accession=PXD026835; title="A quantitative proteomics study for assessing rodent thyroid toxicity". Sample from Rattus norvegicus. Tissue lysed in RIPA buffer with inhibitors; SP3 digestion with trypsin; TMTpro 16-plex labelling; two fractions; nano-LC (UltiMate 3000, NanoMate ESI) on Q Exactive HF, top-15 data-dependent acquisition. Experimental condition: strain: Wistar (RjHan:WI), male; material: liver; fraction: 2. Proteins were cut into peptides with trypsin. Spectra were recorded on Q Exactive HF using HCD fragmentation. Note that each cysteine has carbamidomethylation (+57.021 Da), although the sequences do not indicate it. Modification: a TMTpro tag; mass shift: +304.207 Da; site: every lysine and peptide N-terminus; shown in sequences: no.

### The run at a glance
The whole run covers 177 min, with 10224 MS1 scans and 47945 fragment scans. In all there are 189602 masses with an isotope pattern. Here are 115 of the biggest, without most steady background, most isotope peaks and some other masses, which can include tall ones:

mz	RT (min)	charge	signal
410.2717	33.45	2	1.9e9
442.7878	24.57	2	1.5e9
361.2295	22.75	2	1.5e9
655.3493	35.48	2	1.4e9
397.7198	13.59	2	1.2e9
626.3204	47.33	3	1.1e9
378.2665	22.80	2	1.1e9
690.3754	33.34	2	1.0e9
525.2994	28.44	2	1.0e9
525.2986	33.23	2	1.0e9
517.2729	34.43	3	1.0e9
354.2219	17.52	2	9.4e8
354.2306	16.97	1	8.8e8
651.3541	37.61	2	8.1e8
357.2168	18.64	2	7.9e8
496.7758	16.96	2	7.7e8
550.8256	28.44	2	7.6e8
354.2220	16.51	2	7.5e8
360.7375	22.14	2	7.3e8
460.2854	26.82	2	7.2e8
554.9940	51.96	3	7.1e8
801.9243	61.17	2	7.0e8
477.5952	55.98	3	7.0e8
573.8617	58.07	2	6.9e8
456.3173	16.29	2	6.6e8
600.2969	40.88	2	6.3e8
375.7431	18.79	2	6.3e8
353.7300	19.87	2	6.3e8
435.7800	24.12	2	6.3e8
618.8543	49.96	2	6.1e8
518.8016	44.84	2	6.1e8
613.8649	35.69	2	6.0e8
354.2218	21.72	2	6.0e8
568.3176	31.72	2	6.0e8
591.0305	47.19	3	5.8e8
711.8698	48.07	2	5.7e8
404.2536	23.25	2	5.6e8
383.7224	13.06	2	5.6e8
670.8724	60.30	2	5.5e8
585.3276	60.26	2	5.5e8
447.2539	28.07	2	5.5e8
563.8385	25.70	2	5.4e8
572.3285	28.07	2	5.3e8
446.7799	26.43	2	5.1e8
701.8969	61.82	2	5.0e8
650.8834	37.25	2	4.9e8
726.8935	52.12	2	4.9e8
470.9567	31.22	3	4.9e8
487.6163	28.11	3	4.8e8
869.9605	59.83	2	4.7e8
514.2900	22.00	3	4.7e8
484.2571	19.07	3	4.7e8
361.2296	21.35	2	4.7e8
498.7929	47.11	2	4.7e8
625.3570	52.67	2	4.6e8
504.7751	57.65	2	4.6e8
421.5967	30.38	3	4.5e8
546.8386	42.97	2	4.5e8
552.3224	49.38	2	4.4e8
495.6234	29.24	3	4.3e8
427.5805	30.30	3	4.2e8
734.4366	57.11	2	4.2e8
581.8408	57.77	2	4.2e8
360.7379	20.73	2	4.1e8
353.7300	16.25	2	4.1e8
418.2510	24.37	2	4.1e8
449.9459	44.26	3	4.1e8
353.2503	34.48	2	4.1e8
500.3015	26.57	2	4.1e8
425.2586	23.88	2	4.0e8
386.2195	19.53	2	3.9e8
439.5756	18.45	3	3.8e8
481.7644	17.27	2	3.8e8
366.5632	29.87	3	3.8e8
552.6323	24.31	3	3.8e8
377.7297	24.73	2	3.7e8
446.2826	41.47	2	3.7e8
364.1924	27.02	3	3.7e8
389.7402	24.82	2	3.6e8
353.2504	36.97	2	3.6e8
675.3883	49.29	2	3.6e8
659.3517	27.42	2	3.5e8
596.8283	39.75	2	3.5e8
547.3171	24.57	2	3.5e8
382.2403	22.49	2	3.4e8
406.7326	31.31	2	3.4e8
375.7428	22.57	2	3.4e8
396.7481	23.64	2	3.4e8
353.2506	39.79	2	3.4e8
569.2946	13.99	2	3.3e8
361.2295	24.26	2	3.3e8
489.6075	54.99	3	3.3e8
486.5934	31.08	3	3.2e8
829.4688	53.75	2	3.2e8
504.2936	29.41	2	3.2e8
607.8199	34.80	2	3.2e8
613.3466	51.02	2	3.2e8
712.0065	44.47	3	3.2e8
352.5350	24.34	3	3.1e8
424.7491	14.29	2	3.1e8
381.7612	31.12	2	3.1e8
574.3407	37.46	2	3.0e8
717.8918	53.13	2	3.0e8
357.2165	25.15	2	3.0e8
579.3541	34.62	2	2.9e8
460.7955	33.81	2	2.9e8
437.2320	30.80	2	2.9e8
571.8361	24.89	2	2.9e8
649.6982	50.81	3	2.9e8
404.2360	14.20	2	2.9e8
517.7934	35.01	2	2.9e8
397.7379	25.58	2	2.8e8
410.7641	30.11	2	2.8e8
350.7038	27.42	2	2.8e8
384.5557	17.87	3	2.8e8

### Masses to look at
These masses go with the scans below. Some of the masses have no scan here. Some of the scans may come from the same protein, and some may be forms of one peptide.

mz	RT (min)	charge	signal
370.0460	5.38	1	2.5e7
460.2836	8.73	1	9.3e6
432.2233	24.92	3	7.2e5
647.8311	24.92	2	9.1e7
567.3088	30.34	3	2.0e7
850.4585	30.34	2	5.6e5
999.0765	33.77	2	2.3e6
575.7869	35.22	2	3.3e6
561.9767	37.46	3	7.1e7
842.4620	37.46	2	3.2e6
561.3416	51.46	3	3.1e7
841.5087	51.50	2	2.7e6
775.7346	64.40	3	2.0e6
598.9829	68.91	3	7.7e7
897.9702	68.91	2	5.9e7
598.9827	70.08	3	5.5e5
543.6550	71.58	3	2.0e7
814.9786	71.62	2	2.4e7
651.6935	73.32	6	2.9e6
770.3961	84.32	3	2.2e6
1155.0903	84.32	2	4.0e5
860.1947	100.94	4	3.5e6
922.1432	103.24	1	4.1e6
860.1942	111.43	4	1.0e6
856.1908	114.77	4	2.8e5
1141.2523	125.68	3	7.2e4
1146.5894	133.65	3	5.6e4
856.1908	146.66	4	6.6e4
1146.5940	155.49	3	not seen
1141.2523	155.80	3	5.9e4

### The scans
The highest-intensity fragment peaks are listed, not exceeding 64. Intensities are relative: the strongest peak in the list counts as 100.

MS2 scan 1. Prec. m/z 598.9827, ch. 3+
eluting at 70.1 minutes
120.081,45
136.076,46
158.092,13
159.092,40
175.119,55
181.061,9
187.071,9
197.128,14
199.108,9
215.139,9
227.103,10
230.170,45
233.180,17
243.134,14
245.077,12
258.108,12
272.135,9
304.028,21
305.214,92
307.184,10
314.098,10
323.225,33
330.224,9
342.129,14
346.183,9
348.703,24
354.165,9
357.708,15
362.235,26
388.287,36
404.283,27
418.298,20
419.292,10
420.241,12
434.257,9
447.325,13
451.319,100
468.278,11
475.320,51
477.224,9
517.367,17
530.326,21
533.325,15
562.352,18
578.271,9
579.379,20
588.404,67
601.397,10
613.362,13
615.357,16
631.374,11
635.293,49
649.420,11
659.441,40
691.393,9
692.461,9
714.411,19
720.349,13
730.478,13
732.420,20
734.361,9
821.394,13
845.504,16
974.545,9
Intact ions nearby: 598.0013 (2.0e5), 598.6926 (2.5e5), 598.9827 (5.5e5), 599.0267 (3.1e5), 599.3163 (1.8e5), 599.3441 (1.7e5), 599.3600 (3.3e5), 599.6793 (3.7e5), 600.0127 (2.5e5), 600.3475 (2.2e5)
Annotation: 175.119 y1 +R; 346.183 y3 +GN; 477.224 y4 +M; 578.271 y5 +T; 635.293 y6 +G; 734.361 y7 +V; 821.394 y8 +S; 362.235 b1 +G; 475.320 b2 +I; 588.404 b3 +L; 659.441 b4 +A; 730.478 b5 +A; 845.504 b6 +D; 974.545 b7 +E; 158.092 y1-NH3; 272.135 y2-NH3; 447.325 a2; 258.108 internal-AAD; 305.214 cleaved tag
Ranked matches:
1. GILAADESVGTMGNR, 99%
From: Fructose-bisphosphate aldolase B (Aldob, P00884)

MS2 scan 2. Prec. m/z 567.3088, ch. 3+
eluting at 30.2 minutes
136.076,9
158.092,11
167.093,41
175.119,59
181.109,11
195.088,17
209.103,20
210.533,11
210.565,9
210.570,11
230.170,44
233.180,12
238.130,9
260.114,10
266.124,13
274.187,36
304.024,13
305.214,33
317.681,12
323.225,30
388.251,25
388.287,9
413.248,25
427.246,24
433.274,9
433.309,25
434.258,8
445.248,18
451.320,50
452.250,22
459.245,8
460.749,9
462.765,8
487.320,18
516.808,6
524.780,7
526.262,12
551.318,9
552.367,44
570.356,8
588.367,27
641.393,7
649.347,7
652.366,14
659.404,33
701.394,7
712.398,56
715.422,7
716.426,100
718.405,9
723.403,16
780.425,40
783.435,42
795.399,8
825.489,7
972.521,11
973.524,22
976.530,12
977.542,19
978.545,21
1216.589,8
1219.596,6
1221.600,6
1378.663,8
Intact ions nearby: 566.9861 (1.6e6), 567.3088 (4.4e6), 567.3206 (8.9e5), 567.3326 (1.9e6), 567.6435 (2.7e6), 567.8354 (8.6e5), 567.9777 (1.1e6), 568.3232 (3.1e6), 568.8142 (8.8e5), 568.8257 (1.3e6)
Annotation: 451.320 y1 +K; 552.367 y2 +T; 712.398 y3 +C; 783.435 y4 +A; 460.749 y5^2 +H; 524.780 y7^2 +AG; 452.250 b1 +M[+15.9949]; 551.318 b2 +V; 652.366 b3 +T; 723.403 b4 +A; 780.425 b5 +G; 459.245 b6^2 +H; 433.309 y1-H2O; 487.320 b2-CH4SO; 588.367 b3-CH4SO; 659.404 b4-CH4SO; 716.426 b5-CH4SO; 266.124 internal-AGH; 305.214 cleaved tag
Ranked matches:
1. M[+15.9949]VTAGHACTK, 99%
From: a variant or close relative of Fructose-bisphosphate aldolase B (Aldob, P00884)

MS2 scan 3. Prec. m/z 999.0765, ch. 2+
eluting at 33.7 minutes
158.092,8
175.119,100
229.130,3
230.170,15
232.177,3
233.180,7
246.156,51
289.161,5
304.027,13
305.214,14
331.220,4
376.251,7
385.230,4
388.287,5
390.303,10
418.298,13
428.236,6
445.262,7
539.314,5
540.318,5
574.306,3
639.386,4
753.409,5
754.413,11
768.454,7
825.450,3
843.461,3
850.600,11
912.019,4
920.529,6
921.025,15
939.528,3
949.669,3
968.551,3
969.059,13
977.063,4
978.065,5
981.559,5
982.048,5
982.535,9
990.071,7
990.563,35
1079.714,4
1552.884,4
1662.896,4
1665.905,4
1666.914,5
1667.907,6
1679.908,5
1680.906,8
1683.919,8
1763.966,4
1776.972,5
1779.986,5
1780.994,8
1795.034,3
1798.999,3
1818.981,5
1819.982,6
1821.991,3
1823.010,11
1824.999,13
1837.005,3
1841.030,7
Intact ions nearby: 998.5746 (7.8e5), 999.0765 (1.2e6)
Annotation: 175.119 y1 +R; 331.220 y2 +R; 445.262 y3 +N; 574.306 y4 +E; 418.298 b1 +I; 850.600 b2 +K; 949.669 b3 +V; 158.092 y1-NH3; 428.236 y3-NH3; 390.303 a1; 305.214 cleaved tag
Ranked matches:
1. IKVENTEENRR via the M+1 peak, 90%
2. IKVEN[+0.9840]TEENRR, 5%
A deamidated peptide is hard to tell from a heavier isotope of the unmodified one.
From: Fructose-bisphosphate aldolase B (Aldob, P00884)

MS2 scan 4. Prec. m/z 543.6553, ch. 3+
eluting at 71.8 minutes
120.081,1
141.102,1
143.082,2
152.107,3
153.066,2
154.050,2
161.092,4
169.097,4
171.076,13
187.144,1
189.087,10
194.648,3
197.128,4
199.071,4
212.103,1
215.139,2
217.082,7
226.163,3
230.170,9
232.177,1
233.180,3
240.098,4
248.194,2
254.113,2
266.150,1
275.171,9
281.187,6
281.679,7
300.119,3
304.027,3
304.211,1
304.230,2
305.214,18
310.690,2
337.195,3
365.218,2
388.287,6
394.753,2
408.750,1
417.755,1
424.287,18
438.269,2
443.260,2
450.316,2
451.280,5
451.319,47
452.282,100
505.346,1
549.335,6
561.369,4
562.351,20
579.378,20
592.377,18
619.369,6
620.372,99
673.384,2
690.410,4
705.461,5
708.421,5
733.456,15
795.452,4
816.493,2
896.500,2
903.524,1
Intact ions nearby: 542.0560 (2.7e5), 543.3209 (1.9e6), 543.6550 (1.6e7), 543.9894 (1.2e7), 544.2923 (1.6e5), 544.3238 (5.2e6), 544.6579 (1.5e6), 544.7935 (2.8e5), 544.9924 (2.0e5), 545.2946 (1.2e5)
Annotation: 451.319 y1 +K; 226.163 y1^2; 579.378 y2 +Q; 708.421 y3 +E; 795.452 y4 +S; 896.500 y5 +T; 452.282 b1 +F; 549.335 b2 +P; 620.372 b3 +A; 733.456 b4 +L; 561.369 y2-H2O; 562.351 y2-NH3; 281.679 y2-NH3^2; 690.410 y3-H2O; 816.493 b5-H2O; 903.524 b6-H2O; 424.287 a1; 592.377 a3; 705.461 a4; 141.102 internal-PA-CO; 161.092 internal-TS-CO; 169.097 internal-PA; 171.076 internal-TS-H2O; 187.144 internal-LT-CO; 189.087 internal-TS; 197.128 internal-LT-H2O; 199.071 internal-SE-H2O; 215.139 internal-LT; 217.082 internal-SE; 120.081 imm. F; 305.214 cleaved tag
Ranked matches:
1. FPALTSEQK, 99%
From: Fructose-bisphosphate aldolase B (Aldob, P00884)

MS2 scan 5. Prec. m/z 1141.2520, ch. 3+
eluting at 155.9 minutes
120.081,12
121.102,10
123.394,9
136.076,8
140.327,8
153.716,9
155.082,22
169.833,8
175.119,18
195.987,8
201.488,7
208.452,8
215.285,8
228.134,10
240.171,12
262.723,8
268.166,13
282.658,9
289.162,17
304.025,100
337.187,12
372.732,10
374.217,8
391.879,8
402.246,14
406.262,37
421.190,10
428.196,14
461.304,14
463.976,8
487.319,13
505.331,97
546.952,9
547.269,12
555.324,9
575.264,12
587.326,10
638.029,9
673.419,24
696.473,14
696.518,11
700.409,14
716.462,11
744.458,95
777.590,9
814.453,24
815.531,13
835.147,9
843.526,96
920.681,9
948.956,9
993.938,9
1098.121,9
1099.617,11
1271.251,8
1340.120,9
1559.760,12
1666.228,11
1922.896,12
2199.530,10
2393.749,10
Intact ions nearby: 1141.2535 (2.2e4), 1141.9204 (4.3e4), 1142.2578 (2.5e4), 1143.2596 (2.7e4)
Annotation: 175.119 y1 +R; 289.162 y2 +N; 402.246 y3 +I; 587.326 y5 +NA; 700.409 y6 +L; 814.453 y7 +N; 1099.617 y10 +ATL; 1559.760 y14; 406.262 b1 +T; 505.331 b2 +V; 673.419 b4 +PA; 744.458 b5 +A; 843.526 b6 +V; 487.319 b2-H2O; 716.462 a5; 815.531 a6; 155.082 internal-PG; 228.134 internal-LN; 268.166 internal-VPA; 421.190 internal-ICF; 428.196 internal-PGIC; 575.264 internal-PGICF; 120.081 imm. F
Ranked matches:
1. TVPAAVPGICFLSGGMSEEDATLNLNAINR, 90%
From: a variant or close relative of Fructose-bisphosphate aldolase B (Aldob, P00884)

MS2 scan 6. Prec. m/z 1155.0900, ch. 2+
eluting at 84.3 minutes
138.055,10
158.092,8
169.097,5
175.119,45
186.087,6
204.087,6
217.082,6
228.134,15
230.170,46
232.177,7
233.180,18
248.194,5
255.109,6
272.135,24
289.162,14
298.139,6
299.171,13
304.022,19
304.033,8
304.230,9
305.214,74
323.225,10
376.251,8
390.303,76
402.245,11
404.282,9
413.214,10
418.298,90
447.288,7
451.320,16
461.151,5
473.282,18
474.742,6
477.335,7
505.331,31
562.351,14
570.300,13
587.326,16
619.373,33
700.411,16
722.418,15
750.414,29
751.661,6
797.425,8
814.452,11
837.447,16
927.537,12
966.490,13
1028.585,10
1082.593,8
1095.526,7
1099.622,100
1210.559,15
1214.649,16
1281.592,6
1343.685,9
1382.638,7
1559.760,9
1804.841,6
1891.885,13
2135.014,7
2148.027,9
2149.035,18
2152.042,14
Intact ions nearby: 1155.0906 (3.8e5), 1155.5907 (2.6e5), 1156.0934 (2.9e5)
Compared with scan 5, this peptide measures about 1112.57 Da lighter. The peaks in common include that scan's y1, y2, y3, y5, y6, y7, y10 and y14.
Annotation: 175.119 y1 +R; 289.162 y2 +N; 402.245 y3 +I; 473.282 y4 +A; 587.326 y5 +N; 700.411 y6 +L; 814.452 y7 +N; 927.537 y8 +L; 1028.585 y9 +T; 1099.622 y10 +A; 1214.649 y11 +D; 1343.685 y12 +E; 1559.760 y14 +SE; 1804.841 y17 +GGM; 1891.885 y18 +S; 418.298 b1 +L; 505.331 b2 +S; 562.351 b3 +G; 619.373 b4 +G; 750.414 b5 +M; 837.447 b6 +S; 966.490 b7 +E; 1095.526 b8 +E; 1210.559 b9 +D; 1281.592 b10 +A; 1382.638 b11 +T; 158.092 y1-NH3; 272.135 y2-NH3; 570.300 y5-NH3; 797.425 y7-NH3; 1082.593 y10-NH3; 390.303 a1; 477.335 a2; 722.418 a5; 186.087 internal-NA; 217.082 internal-SE; 228.134 internal-LN; 299.171 internal-LNA; 413.214 internal-NLNA; 461.151 internal-SEED; 305.214 cleaved tag
Ranked matches:
1. LSGGMSEEDATLNLNAINR, 99%
From: a variant or close relative of Fructose-bisphosphate aldolase B (Aldob, P00884)

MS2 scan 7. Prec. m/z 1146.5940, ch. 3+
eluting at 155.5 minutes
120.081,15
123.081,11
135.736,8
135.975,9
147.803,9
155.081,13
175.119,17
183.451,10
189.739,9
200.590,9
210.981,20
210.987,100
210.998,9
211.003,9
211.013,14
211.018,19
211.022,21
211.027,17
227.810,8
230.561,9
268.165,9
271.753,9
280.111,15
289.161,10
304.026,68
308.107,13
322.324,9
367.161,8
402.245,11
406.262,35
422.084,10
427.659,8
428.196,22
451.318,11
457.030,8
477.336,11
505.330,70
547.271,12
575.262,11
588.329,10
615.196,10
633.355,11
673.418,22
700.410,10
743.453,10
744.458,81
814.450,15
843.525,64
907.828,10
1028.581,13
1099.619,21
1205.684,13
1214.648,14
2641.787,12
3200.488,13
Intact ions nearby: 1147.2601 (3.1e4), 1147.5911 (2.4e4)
Compared with scan 5, the neutral mass is about 16.03 Da heavier. Recurring here: scan 5's b5, b6, y1, y2, y3, y6, y7 and y10.
Annotation: 175.119 y1 +R; 289.161 y2 +N; 402.245 y3 +I; 700.410 y6 +LNA; 814.450 y7 +N; 1028.581 y9 +TL; 1099.619 y10 +A; 1214.648 y11 +D; 406.262 b1 +T; 505.330 b2 +V; 673.418 b4 +PA; 744.458 b5 +A; 843.525 b6 +V; 477.336 a2; 155.081 internal-PG; 268.165 internal-VPA; 280.111 internal-CF-CO; 308.107 internal-CF; 428.196 internal-PGIC; 575.262 internal-PGICF; 120.081 imm. F
Ranked matches:
1. TVPAAVPGICFLSGGM[+15.9949]SEEDATLNLNAINR, 85%
From: a variant or close relative of Fructose-bisphosphate aldolase B (Aldob, P00884)

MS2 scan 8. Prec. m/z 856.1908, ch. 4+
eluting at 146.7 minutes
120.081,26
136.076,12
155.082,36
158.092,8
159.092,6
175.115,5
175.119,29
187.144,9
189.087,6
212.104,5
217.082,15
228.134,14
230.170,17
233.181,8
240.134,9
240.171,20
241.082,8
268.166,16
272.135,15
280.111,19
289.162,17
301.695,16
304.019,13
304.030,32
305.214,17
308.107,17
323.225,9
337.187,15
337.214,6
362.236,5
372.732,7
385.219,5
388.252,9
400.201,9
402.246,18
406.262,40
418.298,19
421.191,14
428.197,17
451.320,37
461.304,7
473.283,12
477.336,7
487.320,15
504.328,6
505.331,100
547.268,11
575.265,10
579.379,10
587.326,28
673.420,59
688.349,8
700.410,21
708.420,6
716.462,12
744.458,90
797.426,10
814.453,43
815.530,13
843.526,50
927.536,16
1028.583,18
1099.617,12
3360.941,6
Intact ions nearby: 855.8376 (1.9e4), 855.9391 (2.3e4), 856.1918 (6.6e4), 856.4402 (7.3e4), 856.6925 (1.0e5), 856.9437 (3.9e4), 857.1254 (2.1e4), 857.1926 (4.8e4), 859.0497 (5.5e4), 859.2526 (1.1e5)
The same neutral mass as scan 5, in a different charge state, but 9 min earlier. Shared peaks include that scan's b6, y1, y2, y3, y5, y6, y7 and y10.
Annotation: 175.119 y1 +R; 289.162 y2 +N; 402.246 y3 +I; 473.283 y4 +A; 587.326 y5 +N; 700.410 y6 +L; 814.453 y7 +N; 927.536 y8 +L; 1028.583 y9 +T; 1099.617 y10 +A; 406.262 b1 +T; 505.331 b2 +V; 673.420 b4 +PA; 744.458 b5 +A; 843.526 b6 +V; 158.092 y1-NH3; 272.135 y2-NH3; 385.219 y3-NH3; 797.426 y7-NH3; 487.320 b2-H2O; 477.336 a2; 716.462 a5; 815.530 a6; 155.082 internal-PG; 189.087 internal-SE-CO; 217.082 internal-SE; 228.134 internal-LN; 240.134 internal-PAA; 268.166 internal-VPA; 280.111 internal-CF-CO; 308.107 internal-CF; 421.191 internal-ICF; 428.197 internal-PGIC; 575.265 internal-PGICF; 688.349 internal-PGICFL; 120.081 imm. F; 305.214 cleaved tag
Ranked matches:
1. TVPAAVPGICFLSGGMSEEDATLNLNAINR, 99%
From: a variant or close relative of Fructose-bisphosphate aldolase B (Aldob, P00884)

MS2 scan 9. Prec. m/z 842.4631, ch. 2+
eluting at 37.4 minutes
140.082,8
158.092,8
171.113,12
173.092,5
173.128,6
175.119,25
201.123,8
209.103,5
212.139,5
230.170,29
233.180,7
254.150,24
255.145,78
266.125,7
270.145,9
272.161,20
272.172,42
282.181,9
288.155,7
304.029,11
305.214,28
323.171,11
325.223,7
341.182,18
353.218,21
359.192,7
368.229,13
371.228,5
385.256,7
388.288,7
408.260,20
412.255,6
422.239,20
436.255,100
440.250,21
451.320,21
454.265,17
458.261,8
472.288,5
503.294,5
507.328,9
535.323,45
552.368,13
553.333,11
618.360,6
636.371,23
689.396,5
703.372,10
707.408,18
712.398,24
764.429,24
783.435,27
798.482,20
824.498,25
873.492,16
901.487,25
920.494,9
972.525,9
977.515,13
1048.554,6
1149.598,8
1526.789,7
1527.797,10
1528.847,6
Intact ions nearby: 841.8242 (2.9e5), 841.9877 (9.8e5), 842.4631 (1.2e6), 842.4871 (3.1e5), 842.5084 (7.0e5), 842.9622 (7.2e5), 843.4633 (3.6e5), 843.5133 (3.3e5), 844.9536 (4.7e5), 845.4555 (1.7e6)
Against scan 2, the neutral mass is about 15.99 Da lighter. Shared peaks include scan 2's y1, y2, y3 and y4. Shifted by that mass: scan 2's b1 to 436.255, b2 to 535.323, b3 to 636.371, b4 to 707.408, b5 to 764.429.
Annotation: 451.320 y1 +K; 552.368 y2 +T; 712.398 y3 +C; 783.435 y4 +A; 920.494 y5 +H; 977.515 y6 +G; 1048.554 y7 +A; 1149.598 y8 +T; 436.255 b1 +M; 535.323 b2 +V; 636.371 b3 +T; 707.408 b4 +A; 764.429 b5 +G; 901.487 b6 +H; 972.525 b7 +A; 618.360 b3-H2O; 689.396 b4-H2O; 408.260 a1; 507.328 a2; 873.492 a6; 254.150 internal-VTA-H2O; 266.125 internal-AGH; 272.161 internal-VTA; 305.214 cleaved tag
Ranked matches:
1. MVTAGHACTK, 99%
From: a variant or close relative of Fructose-bisphosphate aldolase B (Aldob, P00884)

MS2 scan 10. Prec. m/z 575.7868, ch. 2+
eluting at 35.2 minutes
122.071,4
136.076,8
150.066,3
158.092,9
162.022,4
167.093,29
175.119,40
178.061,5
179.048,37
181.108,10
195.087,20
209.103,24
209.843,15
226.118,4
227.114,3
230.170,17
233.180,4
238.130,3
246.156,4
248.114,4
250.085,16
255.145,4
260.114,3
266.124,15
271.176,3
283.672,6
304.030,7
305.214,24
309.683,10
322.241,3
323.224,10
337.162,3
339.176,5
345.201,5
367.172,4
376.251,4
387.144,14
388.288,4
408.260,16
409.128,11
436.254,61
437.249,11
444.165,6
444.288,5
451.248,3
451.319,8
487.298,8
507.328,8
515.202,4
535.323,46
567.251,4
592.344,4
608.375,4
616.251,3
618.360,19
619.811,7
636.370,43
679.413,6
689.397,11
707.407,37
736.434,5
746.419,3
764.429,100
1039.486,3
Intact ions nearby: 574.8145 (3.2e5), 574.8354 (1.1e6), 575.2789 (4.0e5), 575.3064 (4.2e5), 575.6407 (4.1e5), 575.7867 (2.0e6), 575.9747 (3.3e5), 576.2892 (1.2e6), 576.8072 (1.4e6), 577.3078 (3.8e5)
Relative to scan 9, the neutral mass is about 533.35 Da lighter. Shared peaks include scan 9's b1, b2, b3, b4 and b5. Moved by the same mass: scan 9's y3 to 179.048 (y1 here), y4 to 250.085 (y2 here), y5 to 387.144 (y3 here), y6 to 444.165 (y4 here), y7 to 515.202 (y5 here).
Annotation: 179.048 y1 +C; 250.085 y2 +A; 387.144 y3 +H; 444.165 y4 +G; 515.202 y5 +A; 616.251 y6 +T; 436.254 b1 +M; 535.323 b2 +V; 636.370 b3 +T; 707.407 b4 +A; 764.429 b5 +G; 451.248 b6^2 +H; 618.360 b3-H2O; 689.397 b4-H2O; 746.419 b5-H2O; 408.260 a1; 507.328 a2; 608.375 a3; 679.413 a4; 736.434 a5; 167.093 internal-GH-CO; 181.108 internal-HA-CO; 195.087 internal-GH; 209.103 internal-HA; 266.124 internal-AGH; 337.162 internal-AGHA; 367.172 internal-TAGH; 305.214 cleaved tag
Ranked matches:
1. MVTAGHAC, 99%
From: a variant or close relative of Fructose-bisphosphate aldolase B (Aldob, P00884)

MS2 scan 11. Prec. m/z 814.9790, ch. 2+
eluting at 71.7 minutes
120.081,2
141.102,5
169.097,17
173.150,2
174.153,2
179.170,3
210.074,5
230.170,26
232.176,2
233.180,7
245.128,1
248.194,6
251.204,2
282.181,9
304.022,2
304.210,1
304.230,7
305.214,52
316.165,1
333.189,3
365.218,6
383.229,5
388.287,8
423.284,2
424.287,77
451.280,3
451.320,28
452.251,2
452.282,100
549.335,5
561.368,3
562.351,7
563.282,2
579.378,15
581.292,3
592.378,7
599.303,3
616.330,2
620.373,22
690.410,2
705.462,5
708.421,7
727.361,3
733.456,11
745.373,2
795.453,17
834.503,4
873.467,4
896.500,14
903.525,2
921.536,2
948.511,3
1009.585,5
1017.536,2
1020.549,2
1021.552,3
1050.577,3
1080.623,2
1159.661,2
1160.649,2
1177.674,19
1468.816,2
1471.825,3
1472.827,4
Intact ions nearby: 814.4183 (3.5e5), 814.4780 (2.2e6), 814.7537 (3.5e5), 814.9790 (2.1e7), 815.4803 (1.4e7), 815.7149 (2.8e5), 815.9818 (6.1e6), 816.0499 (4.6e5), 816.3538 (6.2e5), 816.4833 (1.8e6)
Same neutral mass as scan 4, at another charge and at about the same time. The peaks in common include that scan's b2, b3, b4, y1, y2, y3, y4 and y5.
Annotation: 451.320 y1 +K; 579.378 y2 +Q; 708.421 y3 +E; 795.453 y4 +S; 896.500 y5 +T; 1009.585 y6 +L; 1080.623 y7 +A; 1177.674 y8 +P; 452.282 b1 +F; 549.335 b2 +P; 620.373 b3 +A; 733.456 b4 +L; 834.503 b5 +T; 921.536 b6 +S; 1050.577 b7 +E; 561.368 y2-H2O; 562.351 y2-NH3; 690.410 y3-H2O; 1159.661 y8-H2O; 903.525 b6-H2O; 424.287 a1; 592.378 a3; 705.462 a4; 141.102 internal-PA-CO; 169.097 internal-PA; 282.181 internal-PAL; 383.229 internal-PALT; 599.303 internal-PALTSE; 120.081 imm. F; 305.214 cleaved tag
Ranked matches:
1. FPALTSEQK, 99%
From: Fructose-bisphosphate aldolase B (Aldob, P00884)

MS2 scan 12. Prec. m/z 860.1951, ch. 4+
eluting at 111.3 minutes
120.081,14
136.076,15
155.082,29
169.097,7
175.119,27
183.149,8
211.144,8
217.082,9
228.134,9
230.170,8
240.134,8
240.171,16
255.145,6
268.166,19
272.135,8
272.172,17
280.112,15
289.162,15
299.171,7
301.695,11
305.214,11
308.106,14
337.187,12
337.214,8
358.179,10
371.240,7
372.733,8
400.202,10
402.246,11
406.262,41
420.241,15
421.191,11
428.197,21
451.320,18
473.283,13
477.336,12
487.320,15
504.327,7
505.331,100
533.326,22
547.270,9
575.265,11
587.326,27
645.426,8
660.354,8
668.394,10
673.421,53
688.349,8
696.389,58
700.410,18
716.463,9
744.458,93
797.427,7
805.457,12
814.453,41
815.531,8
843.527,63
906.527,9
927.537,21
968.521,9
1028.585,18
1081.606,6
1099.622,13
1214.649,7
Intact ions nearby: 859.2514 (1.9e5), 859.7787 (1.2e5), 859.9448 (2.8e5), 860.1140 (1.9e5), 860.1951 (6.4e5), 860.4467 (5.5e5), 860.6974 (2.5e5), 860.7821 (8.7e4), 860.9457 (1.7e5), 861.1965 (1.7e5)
Same neutral mass as scan 7, in a different charge state, but 44 min earlier. The peaks in common include that scan's y1, y2, y3, y6, y7, y9, y10 and y11.
Annotation: 175.119 y1 +R; 289.162 y2 +N; 402.246 y3 +I; 473.283 y4 +A; 587.326 y5 +N; 700.410 y6 +L; 814.453 y7 +N; 927.537 y8 +L; 1028.585 y9 +T; 1099.622 y10 +A; 1214.649 y11 +D; 406.262 b1 +T; 505.331 b2 +V; 673.421 b4 +PA; 744.458 b5 +A; 843.527 b6 +V; 272.135 y2-NH3; 797.427 y7-NH3; 1081.606 y10-H2O; 487.320 b2-H2O; 477.336 a2; 645.426 a4; 716.463 a5; 815.531 a6; 155.082 internal-PG; 169.097 internal-PA; 217.082 internal-SE; 228.134 internal-LN; 240.134 internal-PAA; 268.166 internal-VPA; 280.112 internal-CF-CO; 299.171 internal-LNA; 308.106 internal-CF; 421.191 internal-ICF; 428.197 internal-PGIC; 575.265 internal-PGICF; 688.349 internal-PGICFL; 120.081 imm. F; 305.214 cleaved tag
Ranked matches:
1. TVPAAVPGICFLSGGM[+15.9949]SEEDATLNLNAINR, 90%
From: a variant or close relative of Fructose-bisphosphate aldolase B (Aldob, P00884)

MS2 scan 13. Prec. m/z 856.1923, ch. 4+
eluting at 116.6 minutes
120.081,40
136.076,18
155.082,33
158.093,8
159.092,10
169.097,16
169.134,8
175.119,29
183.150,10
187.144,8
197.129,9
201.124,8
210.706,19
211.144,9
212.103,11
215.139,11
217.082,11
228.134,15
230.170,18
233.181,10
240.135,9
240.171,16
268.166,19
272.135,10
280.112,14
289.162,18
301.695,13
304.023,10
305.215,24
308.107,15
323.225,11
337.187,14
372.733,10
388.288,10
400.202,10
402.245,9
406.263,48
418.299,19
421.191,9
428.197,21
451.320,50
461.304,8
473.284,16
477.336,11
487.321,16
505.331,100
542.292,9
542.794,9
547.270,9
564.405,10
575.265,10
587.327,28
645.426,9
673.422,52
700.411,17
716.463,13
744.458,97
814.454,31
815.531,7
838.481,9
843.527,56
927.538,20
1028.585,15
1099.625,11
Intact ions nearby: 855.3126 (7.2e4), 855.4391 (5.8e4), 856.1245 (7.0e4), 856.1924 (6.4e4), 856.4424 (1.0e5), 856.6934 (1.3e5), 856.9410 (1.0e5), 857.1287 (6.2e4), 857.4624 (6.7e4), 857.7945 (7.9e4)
The same neutral mass as scan 5, in a different charge state, but 39 min earlier. Recurring here: scan 5's b6, y1, y2, y3, y5, y6, y7 and y10.
Annotation: 175.119 y1 +R; 289.162 y2 +N; 402.245 y3 +I; 473.284 y4 +A; 587.327 y5 +N; 700.411 y6 +L; 814.454 y7 +N; 927.538 y8 +L; 1028.585 y9 +T; 1099.625 y10 +A; 406.263 b1 +T; 505.331 b2 +V; 673.422 b4 +PA; 744.458 b5 +A; 843.527 b6 +V; 158.093 y1-NH3; 272.135 y2-NH3; 487.321 b2-H2O; 477.336 a2; 645.426 a4; 716.463 a5; 815.531 a6; 155.082 internal-PG; 169.097 internal-PA; 169.134 internal-VP-CO; 187.144 internal-TL-CO; 197.129 internal-VP; 201.124 internal-LS; 215.139 internal-TL; 217.082 internal-SE; 228.134 internal-LN; 240.135 internal-PAA; 268.166 internal-VPA; 280.112 internal-CF-CO; 308.107 internal-CF; 421.191 internal-ICF; 428.197 internal-PGIC; 575.265 internal-PGICF; 120.081 imm. F; 305.215 cleaved tag
Ranked matches:
1. TVPAAVPGICFLSGGMSEEDATLNLNAINR, 99%
From: a variant or close relative of Fructose-bisphosphate aldolase B (Aldob, P00884)

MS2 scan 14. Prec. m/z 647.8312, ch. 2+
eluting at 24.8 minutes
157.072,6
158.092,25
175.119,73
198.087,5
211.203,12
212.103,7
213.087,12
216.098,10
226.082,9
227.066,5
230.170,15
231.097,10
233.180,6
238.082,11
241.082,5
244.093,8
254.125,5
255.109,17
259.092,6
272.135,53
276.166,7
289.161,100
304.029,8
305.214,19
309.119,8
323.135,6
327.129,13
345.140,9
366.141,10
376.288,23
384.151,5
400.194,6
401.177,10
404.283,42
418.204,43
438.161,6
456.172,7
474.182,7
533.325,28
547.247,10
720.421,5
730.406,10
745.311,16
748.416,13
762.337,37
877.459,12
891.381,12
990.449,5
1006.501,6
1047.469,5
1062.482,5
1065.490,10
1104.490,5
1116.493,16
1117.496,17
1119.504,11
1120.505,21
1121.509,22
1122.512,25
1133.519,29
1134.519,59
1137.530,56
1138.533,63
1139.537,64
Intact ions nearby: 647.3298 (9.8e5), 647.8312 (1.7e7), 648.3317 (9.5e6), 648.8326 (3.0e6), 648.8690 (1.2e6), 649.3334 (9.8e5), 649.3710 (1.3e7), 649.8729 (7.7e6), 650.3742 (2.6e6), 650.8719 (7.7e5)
Annotation: 175.119 y1 +R; 289.161 y2 +N; 418.204 y3 +E; 547.247 y4 +E; 762.337 y6 +NT; 891.381 y7 +E; 404.283 b1 +V; 533.325 b2 +E; 748.416 b4 +NT; 877.459 b5 +E; 1006.501 b6 +E; 158.092 y1-NH3; 272.135 y2-NH3; 400.194 y3-H2O; 401.177 y3-NH3; 745.311 y6-NH3; 730.406 b4-H2O; 376.288 a1; 720.421 a4; 198.087 internal-NT-H2O; 213.087 internal-TE-H2O; 216.098 internal-NT; 226.082 internal-EN-H2O; 231.097 internal-TE; 241.082 internal-EE-H2O; 244.093 internal-EN; 259.092 internal-EE; 327.129 internal-ENT-H2O; 345.140 internal-ENT; 474.182 internal-ENTE; 305.214 cleaved tag
Ranked matches:
1. VENTEENR, 99%
From: Fructose-bisphosphate aldolase B (Aldob, P00884) (or a close relative)

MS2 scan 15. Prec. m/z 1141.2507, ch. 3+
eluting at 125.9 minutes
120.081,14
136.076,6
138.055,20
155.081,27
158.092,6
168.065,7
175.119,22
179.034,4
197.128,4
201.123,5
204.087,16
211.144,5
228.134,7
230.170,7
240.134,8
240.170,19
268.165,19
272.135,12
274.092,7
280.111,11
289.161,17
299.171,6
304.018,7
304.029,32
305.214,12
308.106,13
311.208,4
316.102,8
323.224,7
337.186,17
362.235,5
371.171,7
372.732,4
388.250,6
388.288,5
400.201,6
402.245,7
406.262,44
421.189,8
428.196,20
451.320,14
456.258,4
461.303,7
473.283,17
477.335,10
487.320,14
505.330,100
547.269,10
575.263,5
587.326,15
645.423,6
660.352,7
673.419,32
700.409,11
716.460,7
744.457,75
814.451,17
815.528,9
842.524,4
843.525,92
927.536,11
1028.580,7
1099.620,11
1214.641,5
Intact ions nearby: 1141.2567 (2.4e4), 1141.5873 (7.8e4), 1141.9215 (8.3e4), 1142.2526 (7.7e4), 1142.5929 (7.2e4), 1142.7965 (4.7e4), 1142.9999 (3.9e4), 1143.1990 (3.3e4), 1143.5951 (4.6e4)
Same neutral mass as scan 8, in a different charge state, but 21 min earlier. The peaks in common include that scan's y3, y4, y5, y6, y7, y8, y9 and y10.
Annotation: 175.119 y1 +R; 289.161 y2 +N; 402.245 y3 +I; 473.283 y4 +A; 587.326 y5 +N; 700.409 y6 +L; 814.451 y7 +N; 927.536 y8 +L; 1028.580 y9 +T; 1099.620 y10 +A; 1214.641 y11 +D; 406.262 b1 +T; 505.330 b2 +V; 673.419 b4 +PA; 744.457 b5 +A; 843.525 b6 +V; 158.092 y1-NH3; 272.135 y2-NH3; 456.258 y4-NH3; 487.320 b2-H2O; 477.335 a2; 645.423 a4; 716.460 a5; 815.528 a6; 155.081 internal-PG; 197.128 internal-VP; 201.123 internal-LS; 228.134 internal-LN; 240.134 internal-PAA; 268.165 internal-VPA; 280.111 internal-CF-CO; 299.171 internal-LNA; 308.106 internal-CF; 421.189 internal-ICF; 428.196 internal-PGIC; 575.263 internal-PGICF; 120.081 imm. F; 305.214 cleaved tag
Ranked matches:
1. TVPAAVPGICFLSGGMSEEDATLNLNAINR, 99%
From: a variant or close relative of Fructose-bisphosphate aldolase B (Aldob, P00884)

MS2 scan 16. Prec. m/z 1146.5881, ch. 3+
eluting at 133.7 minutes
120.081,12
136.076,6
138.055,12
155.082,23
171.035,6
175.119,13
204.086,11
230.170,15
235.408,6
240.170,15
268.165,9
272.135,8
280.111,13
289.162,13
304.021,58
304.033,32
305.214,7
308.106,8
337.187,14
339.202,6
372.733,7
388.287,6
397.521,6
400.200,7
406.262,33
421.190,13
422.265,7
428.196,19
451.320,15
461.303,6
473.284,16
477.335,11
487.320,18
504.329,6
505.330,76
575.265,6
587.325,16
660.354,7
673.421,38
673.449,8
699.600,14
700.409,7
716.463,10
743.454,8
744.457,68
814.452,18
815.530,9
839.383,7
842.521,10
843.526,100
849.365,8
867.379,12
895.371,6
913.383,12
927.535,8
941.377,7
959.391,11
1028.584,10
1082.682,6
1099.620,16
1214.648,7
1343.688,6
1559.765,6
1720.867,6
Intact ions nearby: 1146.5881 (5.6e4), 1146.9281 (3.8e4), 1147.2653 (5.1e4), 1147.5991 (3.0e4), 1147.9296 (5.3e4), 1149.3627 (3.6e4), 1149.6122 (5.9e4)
Same neutral mass as scan 12, at another charge, but 22 min later. The peaks in common include that scan's y4, y5, y6, y7, y8, y9, y10 and y11.
Annotation: 175.119 y1 +R; 289.162 y2 +N; 473.284 y4 +AI; 587.325 y5 +N; 700.409 y6 +L; 814.452 y7 +N; 927.535 y8 +L; 1028.584 y9 +T; 1099.620 y10 +A; 1214.648 y11 +D; 1343.688 y12 +E; 1559.765 y14 +SE; 406.262 b1 +T; 505.330 b2 +V; 673.421 b4 +PA; 744.457 b5 +A; 843.526 b6 +V; 272.135 y2-NH3; 487.320 b2-H2O; 477.335 a2; 716.463 a5; 815.530 a6; 155.082 internal-PG; 268.165 internal-VPA; 280.111 internal-CF-CO; 308.106 internal-CF; 339.202 internal-VPAA; 421.190 internal-ICF; 428.196 internal-PGIC; 575.265 internal-PGICF; 120.081 imm. F; 305.214 cleaved tag
Ranked matches:
1. TVPAAVPGICFLSGGM[+15.9949]SEEDATLNLNAINR, 98%
From: a variant or close relative of Fructose-bisphosphate aldolase B (Aldob, P00884)

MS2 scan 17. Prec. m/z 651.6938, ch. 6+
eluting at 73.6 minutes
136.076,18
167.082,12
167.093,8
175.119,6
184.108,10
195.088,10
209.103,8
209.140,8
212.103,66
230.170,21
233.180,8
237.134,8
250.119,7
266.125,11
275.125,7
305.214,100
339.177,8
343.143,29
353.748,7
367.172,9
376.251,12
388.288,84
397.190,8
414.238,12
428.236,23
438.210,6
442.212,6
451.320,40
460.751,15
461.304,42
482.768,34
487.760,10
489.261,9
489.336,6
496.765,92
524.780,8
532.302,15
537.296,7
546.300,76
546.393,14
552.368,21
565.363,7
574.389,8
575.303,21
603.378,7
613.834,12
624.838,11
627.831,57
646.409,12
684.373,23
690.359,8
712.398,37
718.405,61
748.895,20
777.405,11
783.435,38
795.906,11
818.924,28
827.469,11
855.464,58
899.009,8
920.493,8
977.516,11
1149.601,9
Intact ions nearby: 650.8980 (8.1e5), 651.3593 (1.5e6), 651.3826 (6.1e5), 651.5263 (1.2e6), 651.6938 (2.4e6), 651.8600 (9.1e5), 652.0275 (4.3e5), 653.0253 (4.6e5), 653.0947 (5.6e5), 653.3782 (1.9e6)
Annotation: 451.320 y1 +K; 552.368 y2 +T; 712.398 y3 +C; 783.435 y4 +A; 920.493 y5 +H; 460.751 y5^2; 977.516 y6 +G; 489.261 y6^2; 524.780 y7^2 +A; 1149.601 y8 +T; 575.303 y8^2; 624.838 y9^2 +V; 690.359 y10^2 +M; 795.906 y12^2 +PN; 376.251 b1 +A; 489.336 b2 +L; 603.378 b3 +N; 718.405 b4 +D; 855.464 b5 +H; 428.236 b5^2; 496.765 b6^2 +H; 546.300 b7^2 +V; 627.831 b8^2 +Y; 684.373 b9^2 +L; 748.895 b10^2 +E; 777.405 b11^2 +G; 487.760 b6-H2O^2; 537.296 b7-H2O^2; 818.924 b12-H2O^2; 827.469 a5; 167.093 internal-GH-CO; 184.108 internal-PN-CO; 195.088 internal-GH; 209.103 internal-HA; 209.140 internal-HV-CO; 212.103 internal-PN; 237.134 internal-HV; 266.125 internal-AGH; 275.125 internal-HH; 343.143 internal-PNM; 367.172 internal-TAGH; 442.212 internal-PNMV; 546.393 internal-LK; 136.076 imm. Y; 305.214 cleaved tag
Ranked matches:
1. ALNDHHVYLEGTLLKPNMVTAGHACTK via the M+2 peak, 99%
From: a variant or close relative of Fructose-bisphosphate aldolase B (Aldob, P00884)

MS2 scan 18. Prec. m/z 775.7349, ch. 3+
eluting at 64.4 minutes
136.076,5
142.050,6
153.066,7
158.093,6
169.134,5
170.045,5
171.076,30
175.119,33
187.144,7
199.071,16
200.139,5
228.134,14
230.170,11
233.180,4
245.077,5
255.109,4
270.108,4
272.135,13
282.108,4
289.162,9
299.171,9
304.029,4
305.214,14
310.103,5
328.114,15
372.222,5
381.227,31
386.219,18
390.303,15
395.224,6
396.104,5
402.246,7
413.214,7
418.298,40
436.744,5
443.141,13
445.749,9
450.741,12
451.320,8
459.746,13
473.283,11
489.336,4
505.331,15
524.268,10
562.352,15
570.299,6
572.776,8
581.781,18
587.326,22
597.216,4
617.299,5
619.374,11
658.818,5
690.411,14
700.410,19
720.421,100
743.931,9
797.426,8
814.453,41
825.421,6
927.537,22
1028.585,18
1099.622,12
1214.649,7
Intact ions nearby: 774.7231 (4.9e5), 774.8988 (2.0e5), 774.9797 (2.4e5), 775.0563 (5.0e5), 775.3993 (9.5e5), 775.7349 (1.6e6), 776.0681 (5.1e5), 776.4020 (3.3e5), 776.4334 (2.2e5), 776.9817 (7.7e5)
Compared with scan 6, the neutral mass is about 16.02 Da heavier. Recurring here: scan 6's y4, y5, y6, y7, y8, y9, y10 and y11.
Annotation: 175.119 y1 +R; 289.162 y2 +N; 402.246 y3 +I; 473.283 y4 +A; 587.326 y5 +N; 700.410 y6 +L; 814.453 y7 +N; 927.537 y8 +L; 1028.585 y9 +T; 1099.622 y10 +A; 1214.649 y11 +D; 418.298 b1 +L; 505.331 b2 +S; 562.352 b3 +G; 619.374 b4 +G; 158.093 y1-NH3; 272.135 y2-NH3; 570.299 y5-NH3; 797.426 y7-NH3; 390.303 a1; 200.139 internal-LN-CO; 228.134 internal-LN; 245.077 internal-ED; 299.171 internal-LNA; 413.214 internal-NLNA; 305.214 cleaved tag
Ranked matches:
1. LSGGM[+15.9949]SEEDATLNLNAINR, 90%
From: a variant or close relative of Fructose-bisphosphate aldolase B (Aldob, P00884)

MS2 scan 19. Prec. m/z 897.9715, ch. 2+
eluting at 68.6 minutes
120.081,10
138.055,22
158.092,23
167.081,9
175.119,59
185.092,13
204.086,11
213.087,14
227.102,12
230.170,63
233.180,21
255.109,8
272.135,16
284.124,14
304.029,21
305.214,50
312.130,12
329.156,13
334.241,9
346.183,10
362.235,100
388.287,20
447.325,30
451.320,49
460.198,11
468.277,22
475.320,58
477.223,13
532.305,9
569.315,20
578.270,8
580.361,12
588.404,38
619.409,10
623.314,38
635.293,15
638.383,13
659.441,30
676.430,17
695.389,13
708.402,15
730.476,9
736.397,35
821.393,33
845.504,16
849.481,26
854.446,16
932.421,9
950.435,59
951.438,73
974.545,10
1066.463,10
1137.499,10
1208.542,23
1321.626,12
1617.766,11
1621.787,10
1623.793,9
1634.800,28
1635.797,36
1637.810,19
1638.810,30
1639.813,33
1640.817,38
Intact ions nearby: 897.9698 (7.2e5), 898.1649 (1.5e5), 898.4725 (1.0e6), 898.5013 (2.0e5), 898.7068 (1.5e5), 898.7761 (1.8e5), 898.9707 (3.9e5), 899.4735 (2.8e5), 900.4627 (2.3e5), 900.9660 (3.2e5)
The same neutral mass as scan 1, at another charge. The peaks in common include scan 1's b6, b7, y1, y3, y4, y5, y6 and y8.
Annotation: 175.119 y1 +R; 346.183 y3 +GN; 477.223 y4 +M; 578.270 y5 +T; 635.293 y6 +G; 821.393 y8 +SV; 950.435 y9 +E; 362.235 b1 +G; 475.320 b2 +I; 588.404 b3 +L; 659.441 b4 +A; 730.476 b5 +A; 845.504 b6 +D; 974.545 b7 +E; 158.092 y1-NH3; 272.135 y2-NH3; 329.156 y3-NH3; 460.198 y4-NH3; 932.421 y9-H2O; 334.241 a1; 447.325 a2; 305.214 cleaved tag
Ranked matches:
1. GILAADESVGTMGNR, 99%
From: Fructose-bisphosphate aldolase B (Aldob, P00884)

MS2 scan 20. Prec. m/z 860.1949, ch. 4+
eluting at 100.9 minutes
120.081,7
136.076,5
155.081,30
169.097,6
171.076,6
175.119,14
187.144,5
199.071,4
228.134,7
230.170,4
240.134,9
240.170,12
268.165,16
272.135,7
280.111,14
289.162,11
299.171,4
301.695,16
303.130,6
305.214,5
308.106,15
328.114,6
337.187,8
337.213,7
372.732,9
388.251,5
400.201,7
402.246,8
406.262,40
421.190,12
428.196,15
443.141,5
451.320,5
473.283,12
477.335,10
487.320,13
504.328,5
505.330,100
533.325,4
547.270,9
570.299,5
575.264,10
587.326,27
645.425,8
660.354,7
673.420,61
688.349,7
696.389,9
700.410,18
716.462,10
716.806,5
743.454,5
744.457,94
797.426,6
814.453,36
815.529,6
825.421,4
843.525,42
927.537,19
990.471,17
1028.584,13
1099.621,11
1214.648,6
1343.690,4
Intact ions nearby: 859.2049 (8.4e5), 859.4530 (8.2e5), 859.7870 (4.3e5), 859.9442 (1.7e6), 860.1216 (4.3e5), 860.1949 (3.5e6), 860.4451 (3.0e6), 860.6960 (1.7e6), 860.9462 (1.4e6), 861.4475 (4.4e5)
The same precursor as scan 12, but 10 min earlier. Recurring here: scan 12's y4, y5, y6, y7, y8, y9, y10 and y11.
Annotation: 175.119 y1 +R; 289.162 y2 +N; 402.246 y3 +I; 473.283 y4 +A; 587.326 y5 +N; 700.410 y6 +L; 814.453 y7 +N; 927.537 y8 +L; 1028.584 y9 +T; 1099.621 y10 +A; 1214.648 y11 +D; 1343.690 y12 +E; 406.262 b1 +T; 505.330 b2 +V; 673.420 b4 +PA; 744.457 b5 +A; 843.525 b6 +V; 272.135 y2-NH3; 570.299 y5-NH3; 797.426 y7-NH3; 487.320 b2-H2O; 477.335 a2; 645.425 a4; 716.462 a5; 815.529 a6; 155.081 internal-PG; 169.097 internal-PA; 228.134 internal-LN; 240.134 internal-PAA; 268.165 internal-VPA; 280.111 internal-CF-CO; 299.171 internal-LNA; 308.106 internal-CF; 421.190 internal-ICF; 428.196 internal-PGIC; 575.264 internal-PGICF; 688.349 internal-PGICFL; 120.081 imm. F; 305.214 cleaved tag
Ranked matches:
1. TVPAAVPGICFLSGGM[+15.9949]SEEDATLNLNAINR, 90%
From: a variant or close relative of Fructose-bisphosphate aldolase B (Aldob, P00884)

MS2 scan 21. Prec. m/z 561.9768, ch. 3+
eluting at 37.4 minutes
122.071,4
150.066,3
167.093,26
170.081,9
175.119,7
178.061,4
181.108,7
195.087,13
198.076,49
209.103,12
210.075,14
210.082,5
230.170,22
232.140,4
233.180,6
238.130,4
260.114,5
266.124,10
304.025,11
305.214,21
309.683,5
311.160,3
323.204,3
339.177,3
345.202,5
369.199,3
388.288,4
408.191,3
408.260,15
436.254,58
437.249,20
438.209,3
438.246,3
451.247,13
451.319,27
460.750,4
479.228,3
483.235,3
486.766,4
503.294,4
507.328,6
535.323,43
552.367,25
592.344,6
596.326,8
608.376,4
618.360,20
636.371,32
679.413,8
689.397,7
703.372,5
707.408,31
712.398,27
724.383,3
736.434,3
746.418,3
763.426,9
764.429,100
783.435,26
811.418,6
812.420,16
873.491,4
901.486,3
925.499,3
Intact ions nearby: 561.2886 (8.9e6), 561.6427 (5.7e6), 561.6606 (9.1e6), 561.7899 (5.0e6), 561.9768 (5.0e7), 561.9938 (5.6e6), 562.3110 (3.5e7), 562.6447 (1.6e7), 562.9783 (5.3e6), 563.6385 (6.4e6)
Same neutral mass as scan 9, at another charge and at about the same time. Shared peaks include scan 9's b3, b4, b5, b6, y1, y2, y3 and y4.
Annotation: 451.319 y1 +K; 552.367 y2 +T; 712.398 y3 +C; 783.435 y4 +A; 460.750 y5^2 +H; 436.254 b1 +M; 535.323 b2 +V; 636.371 b3 +T; 707.408 b4 +A; 764.429 b5 +G; 901.486 b6 +H; 451.247 b6^2; 486.766 b7^2 +A; 618.360 b3-H2O; 689.397 b4-H2O; 746.418 b5-H2O; 408.260 a1; 507.328 a2; 608.376 a3; 679.413 a4; 736.434 a5; 873.491 a6; 167.093 internal-GH-CO; 181.108 internal-HA-CO; 195.087 internal-GH; 209.103 internal-HA; 266.124 internal-AGH; 305.214 cleaved tag
Ranked matches:
1. MVTAGHACTK, 99%
From: a variant or close relative of Fructose-bisphosphate aldolase B (Aldob, P00884)

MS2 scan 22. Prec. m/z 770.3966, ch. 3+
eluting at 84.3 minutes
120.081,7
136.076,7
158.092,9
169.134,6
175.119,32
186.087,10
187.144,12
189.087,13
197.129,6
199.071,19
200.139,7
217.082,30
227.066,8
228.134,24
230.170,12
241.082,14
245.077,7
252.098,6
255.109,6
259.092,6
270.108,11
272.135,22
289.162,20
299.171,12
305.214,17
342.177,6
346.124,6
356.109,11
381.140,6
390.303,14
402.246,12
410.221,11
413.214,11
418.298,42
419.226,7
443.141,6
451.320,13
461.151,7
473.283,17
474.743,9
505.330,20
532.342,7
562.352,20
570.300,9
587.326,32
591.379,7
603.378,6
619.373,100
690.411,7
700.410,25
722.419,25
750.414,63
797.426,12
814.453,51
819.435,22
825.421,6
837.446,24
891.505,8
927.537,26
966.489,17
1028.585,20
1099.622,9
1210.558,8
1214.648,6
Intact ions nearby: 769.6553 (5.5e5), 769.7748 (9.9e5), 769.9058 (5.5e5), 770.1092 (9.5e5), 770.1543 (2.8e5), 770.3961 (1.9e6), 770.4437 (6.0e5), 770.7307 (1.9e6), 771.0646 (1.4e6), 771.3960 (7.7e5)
Same neutral mass as scan 6, in a different charge state and at about the same time. Recurring here: scan 6's y4, y5, y6, y7, y8, y9, y10 and y11.
Annotation: 175.119 y1 +R; 289.162 y2 +N; 402.246 y3 +I; 473.283 y4 +A; 587.326 y5 +N; 700.410 y6 +L; 814.453 y7 +N; 927.537 y8 +L; 1028.585 y9 +T; 1099.622 y10 +A; 1214.648 y11 +D; 418.298 b1 +L; 505.330 b2 +S; 562.352 b3 +G; 619.373 b4 +G; 750.414 b5 +M; 837.446 b6 +S; 966.489 b7 +E; 1210.558 b9 +ED; 158.092 y1-NH3; 272.135 y2-NH3; 570.300 y5-NH3; 797.426 y7-NH3; 819.435 b6-H2O; 390.303 a1; 591.379 a4; 722.419 a5; 186.087 internal-NA; 189.087 internal-SE-CO; 199.071 internal-SE-H2O; 200.139 internal-LN-CO; 217.082 internal-SE; 227.066 internal-ED-H2O; 228.134 internal-LN; 241.082 internal-EE-H2O; 245.077 internal-ED; 259.092 internal-EE; 299.171 internal-LNA; 342.177 internal-NLN; 346.124 internal-SEE; 413.214 internal-NLNA; 461.151 internal-SEED; 305.214 cleaved tag
Ranked matches:
1. LSGGMSEEDATLNLNAINR, 99%
From: a variant or close relative of Fructose-bisphosphate aldolase B (Aldob, P00884)

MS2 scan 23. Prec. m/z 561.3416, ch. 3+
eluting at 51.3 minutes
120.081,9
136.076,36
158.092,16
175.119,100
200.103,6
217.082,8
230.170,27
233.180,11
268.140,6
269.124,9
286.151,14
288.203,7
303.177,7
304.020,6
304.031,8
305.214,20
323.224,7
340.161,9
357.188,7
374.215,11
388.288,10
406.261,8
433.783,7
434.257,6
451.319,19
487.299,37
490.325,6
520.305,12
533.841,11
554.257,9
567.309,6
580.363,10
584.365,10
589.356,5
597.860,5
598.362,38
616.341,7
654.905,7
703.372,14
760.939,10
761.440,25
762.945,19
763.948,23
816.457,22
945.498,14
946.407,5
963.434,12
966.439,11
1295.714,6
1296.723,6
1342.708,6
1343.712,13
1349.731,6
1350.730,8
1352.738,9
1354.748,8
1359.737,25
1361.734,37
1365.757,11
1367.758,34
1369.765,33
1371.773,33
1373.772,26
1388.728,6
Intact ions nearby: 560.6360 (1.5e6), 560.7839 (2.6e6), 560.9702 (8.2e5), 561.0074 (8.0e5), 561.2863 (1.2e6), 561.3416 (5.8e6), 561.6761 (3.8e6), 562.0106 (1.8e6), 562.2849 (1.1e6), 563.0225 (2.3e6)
Annotation: 175.119 y1 +R; 303.177 y2 +Q; 374.215 y3 +A; 487.299 y4 +I; 616.341 y5 +E; 703.372 y6 +S; 816.457 y7 +L; 945.498 y8 +E; 433.783 b2^2 +KE; 490.325 b3^2 +L; 533.841 b4^2 +S; 598.362 b5^2 +E; 654.905 b6^2 +I; 158.092 y1-NH3; 286.151 y2-NH3; 357.188 y3-NH3; 589.356 b5-H2O^2; 305.214 cleaved tag
Ranked matches:
1. KELSEIAQR, 99%
From: Fructose-bisphosphate aldolase B (Aldob, P00884)

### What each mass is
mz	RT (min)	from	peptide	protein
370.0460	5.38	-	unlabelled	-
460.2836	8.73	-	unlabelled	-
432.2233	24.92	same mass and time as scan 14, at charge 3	VENTEENR	Aldob (or a close relative)
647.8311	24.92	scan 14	VENTEENR	Aldob (or a close relative)
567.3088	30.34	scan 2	M[+15.9949]VTAGHACTK	a variant or close relative of Aldob
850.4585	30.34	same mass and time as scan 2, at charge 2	M[+15.9949]VTAGHACTK	a variant or close relative of Aldob
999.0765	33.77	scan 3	IKVENTEENRR via the M+1 peak	Aldob
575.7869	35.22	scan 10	MVTAGHAC	a variant or close relative of Aldob
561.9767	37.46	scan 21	MVTAGHACTK	a variant or close relative of Aldob
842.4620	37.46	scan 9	MVTAGHACTK	a variant or close relative of Aldob
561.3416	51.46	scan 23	KELSEIAQR	Aldob
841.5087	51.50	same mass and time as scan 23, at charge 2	KELSEIAQR	Aldob
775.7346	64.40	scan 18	LSGGM[+15.9949]SEEDATLNLNAINR	a variant or close relative of Aldob
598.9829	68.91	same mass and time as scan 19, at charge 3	GILAADESVGTMGNR	Aldob
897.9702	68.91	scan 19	GILAADESVGTMGNR	Aldob
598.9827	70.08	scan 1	GILAADESVGTMGNR	Aldob
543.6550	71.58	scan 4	FPALTSEQK	Aldob
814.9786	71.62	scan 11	FPALTSEQK	Aldob
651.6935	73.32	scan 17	ALNDHHVYLEGTLLKPNMVTAGHACTK via the M+2 peak	a variant or close relative of Aldob
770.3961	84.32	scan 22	LSGGMSEEDATLNLNAINR	a variant or close relative of Aldob
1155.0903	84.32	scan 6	LSGGMSEEDATLNLNAINR	a variant or close relative of Aldob
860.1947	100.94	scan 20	TVPAAVPGICFLSGGM[+15.9949]SEEDATLNLNAINR	a variant or close relative of Aldob
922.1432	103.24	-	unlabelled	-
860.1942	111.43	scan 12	TVPAAVPGICFLSGGM[+15.9949]SEEDATLNLNAINR	a variant or close relative of Aldob
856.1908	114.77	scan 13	TVPAAVPGICFLSGGMSEEDATLNLNAINR	a variant or close relative of Aldob
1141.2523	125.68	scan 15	TVPAAVPGICFLSGGMSEEDATLNLNAINR	a variant or close relative of Aldob
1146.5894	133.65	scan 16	TVPAAVPGICFLSGGM[+15.9949]SEEDATLNLNAINR	a variant or close relative of Aldob
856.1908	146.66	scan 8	TVPAAVPGICFLSGGMSEEDATLNLNAINR	a variant or close relative of Aldob
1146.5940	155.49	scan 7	TVPAAVPGICFLSGGM[+15.9949]SEEDATLNLNAINR	a variant or close relative of Aldob
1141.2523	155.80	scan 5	TVPAAVPGICFLSGGMSEEDATLNLNAINR	a variant or close relative of Aldob

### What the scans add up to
- Scans 1, 2, 3, 4, 5, 6, 7, 8, 9, 10, 11, 12, 13, 14, 15, 16, 17, 18, 19, 20, 21, 22 and 23: 10 peptides of Fructose-bisphosphate aldolase B (Aldob, P00884) or of its close relatives.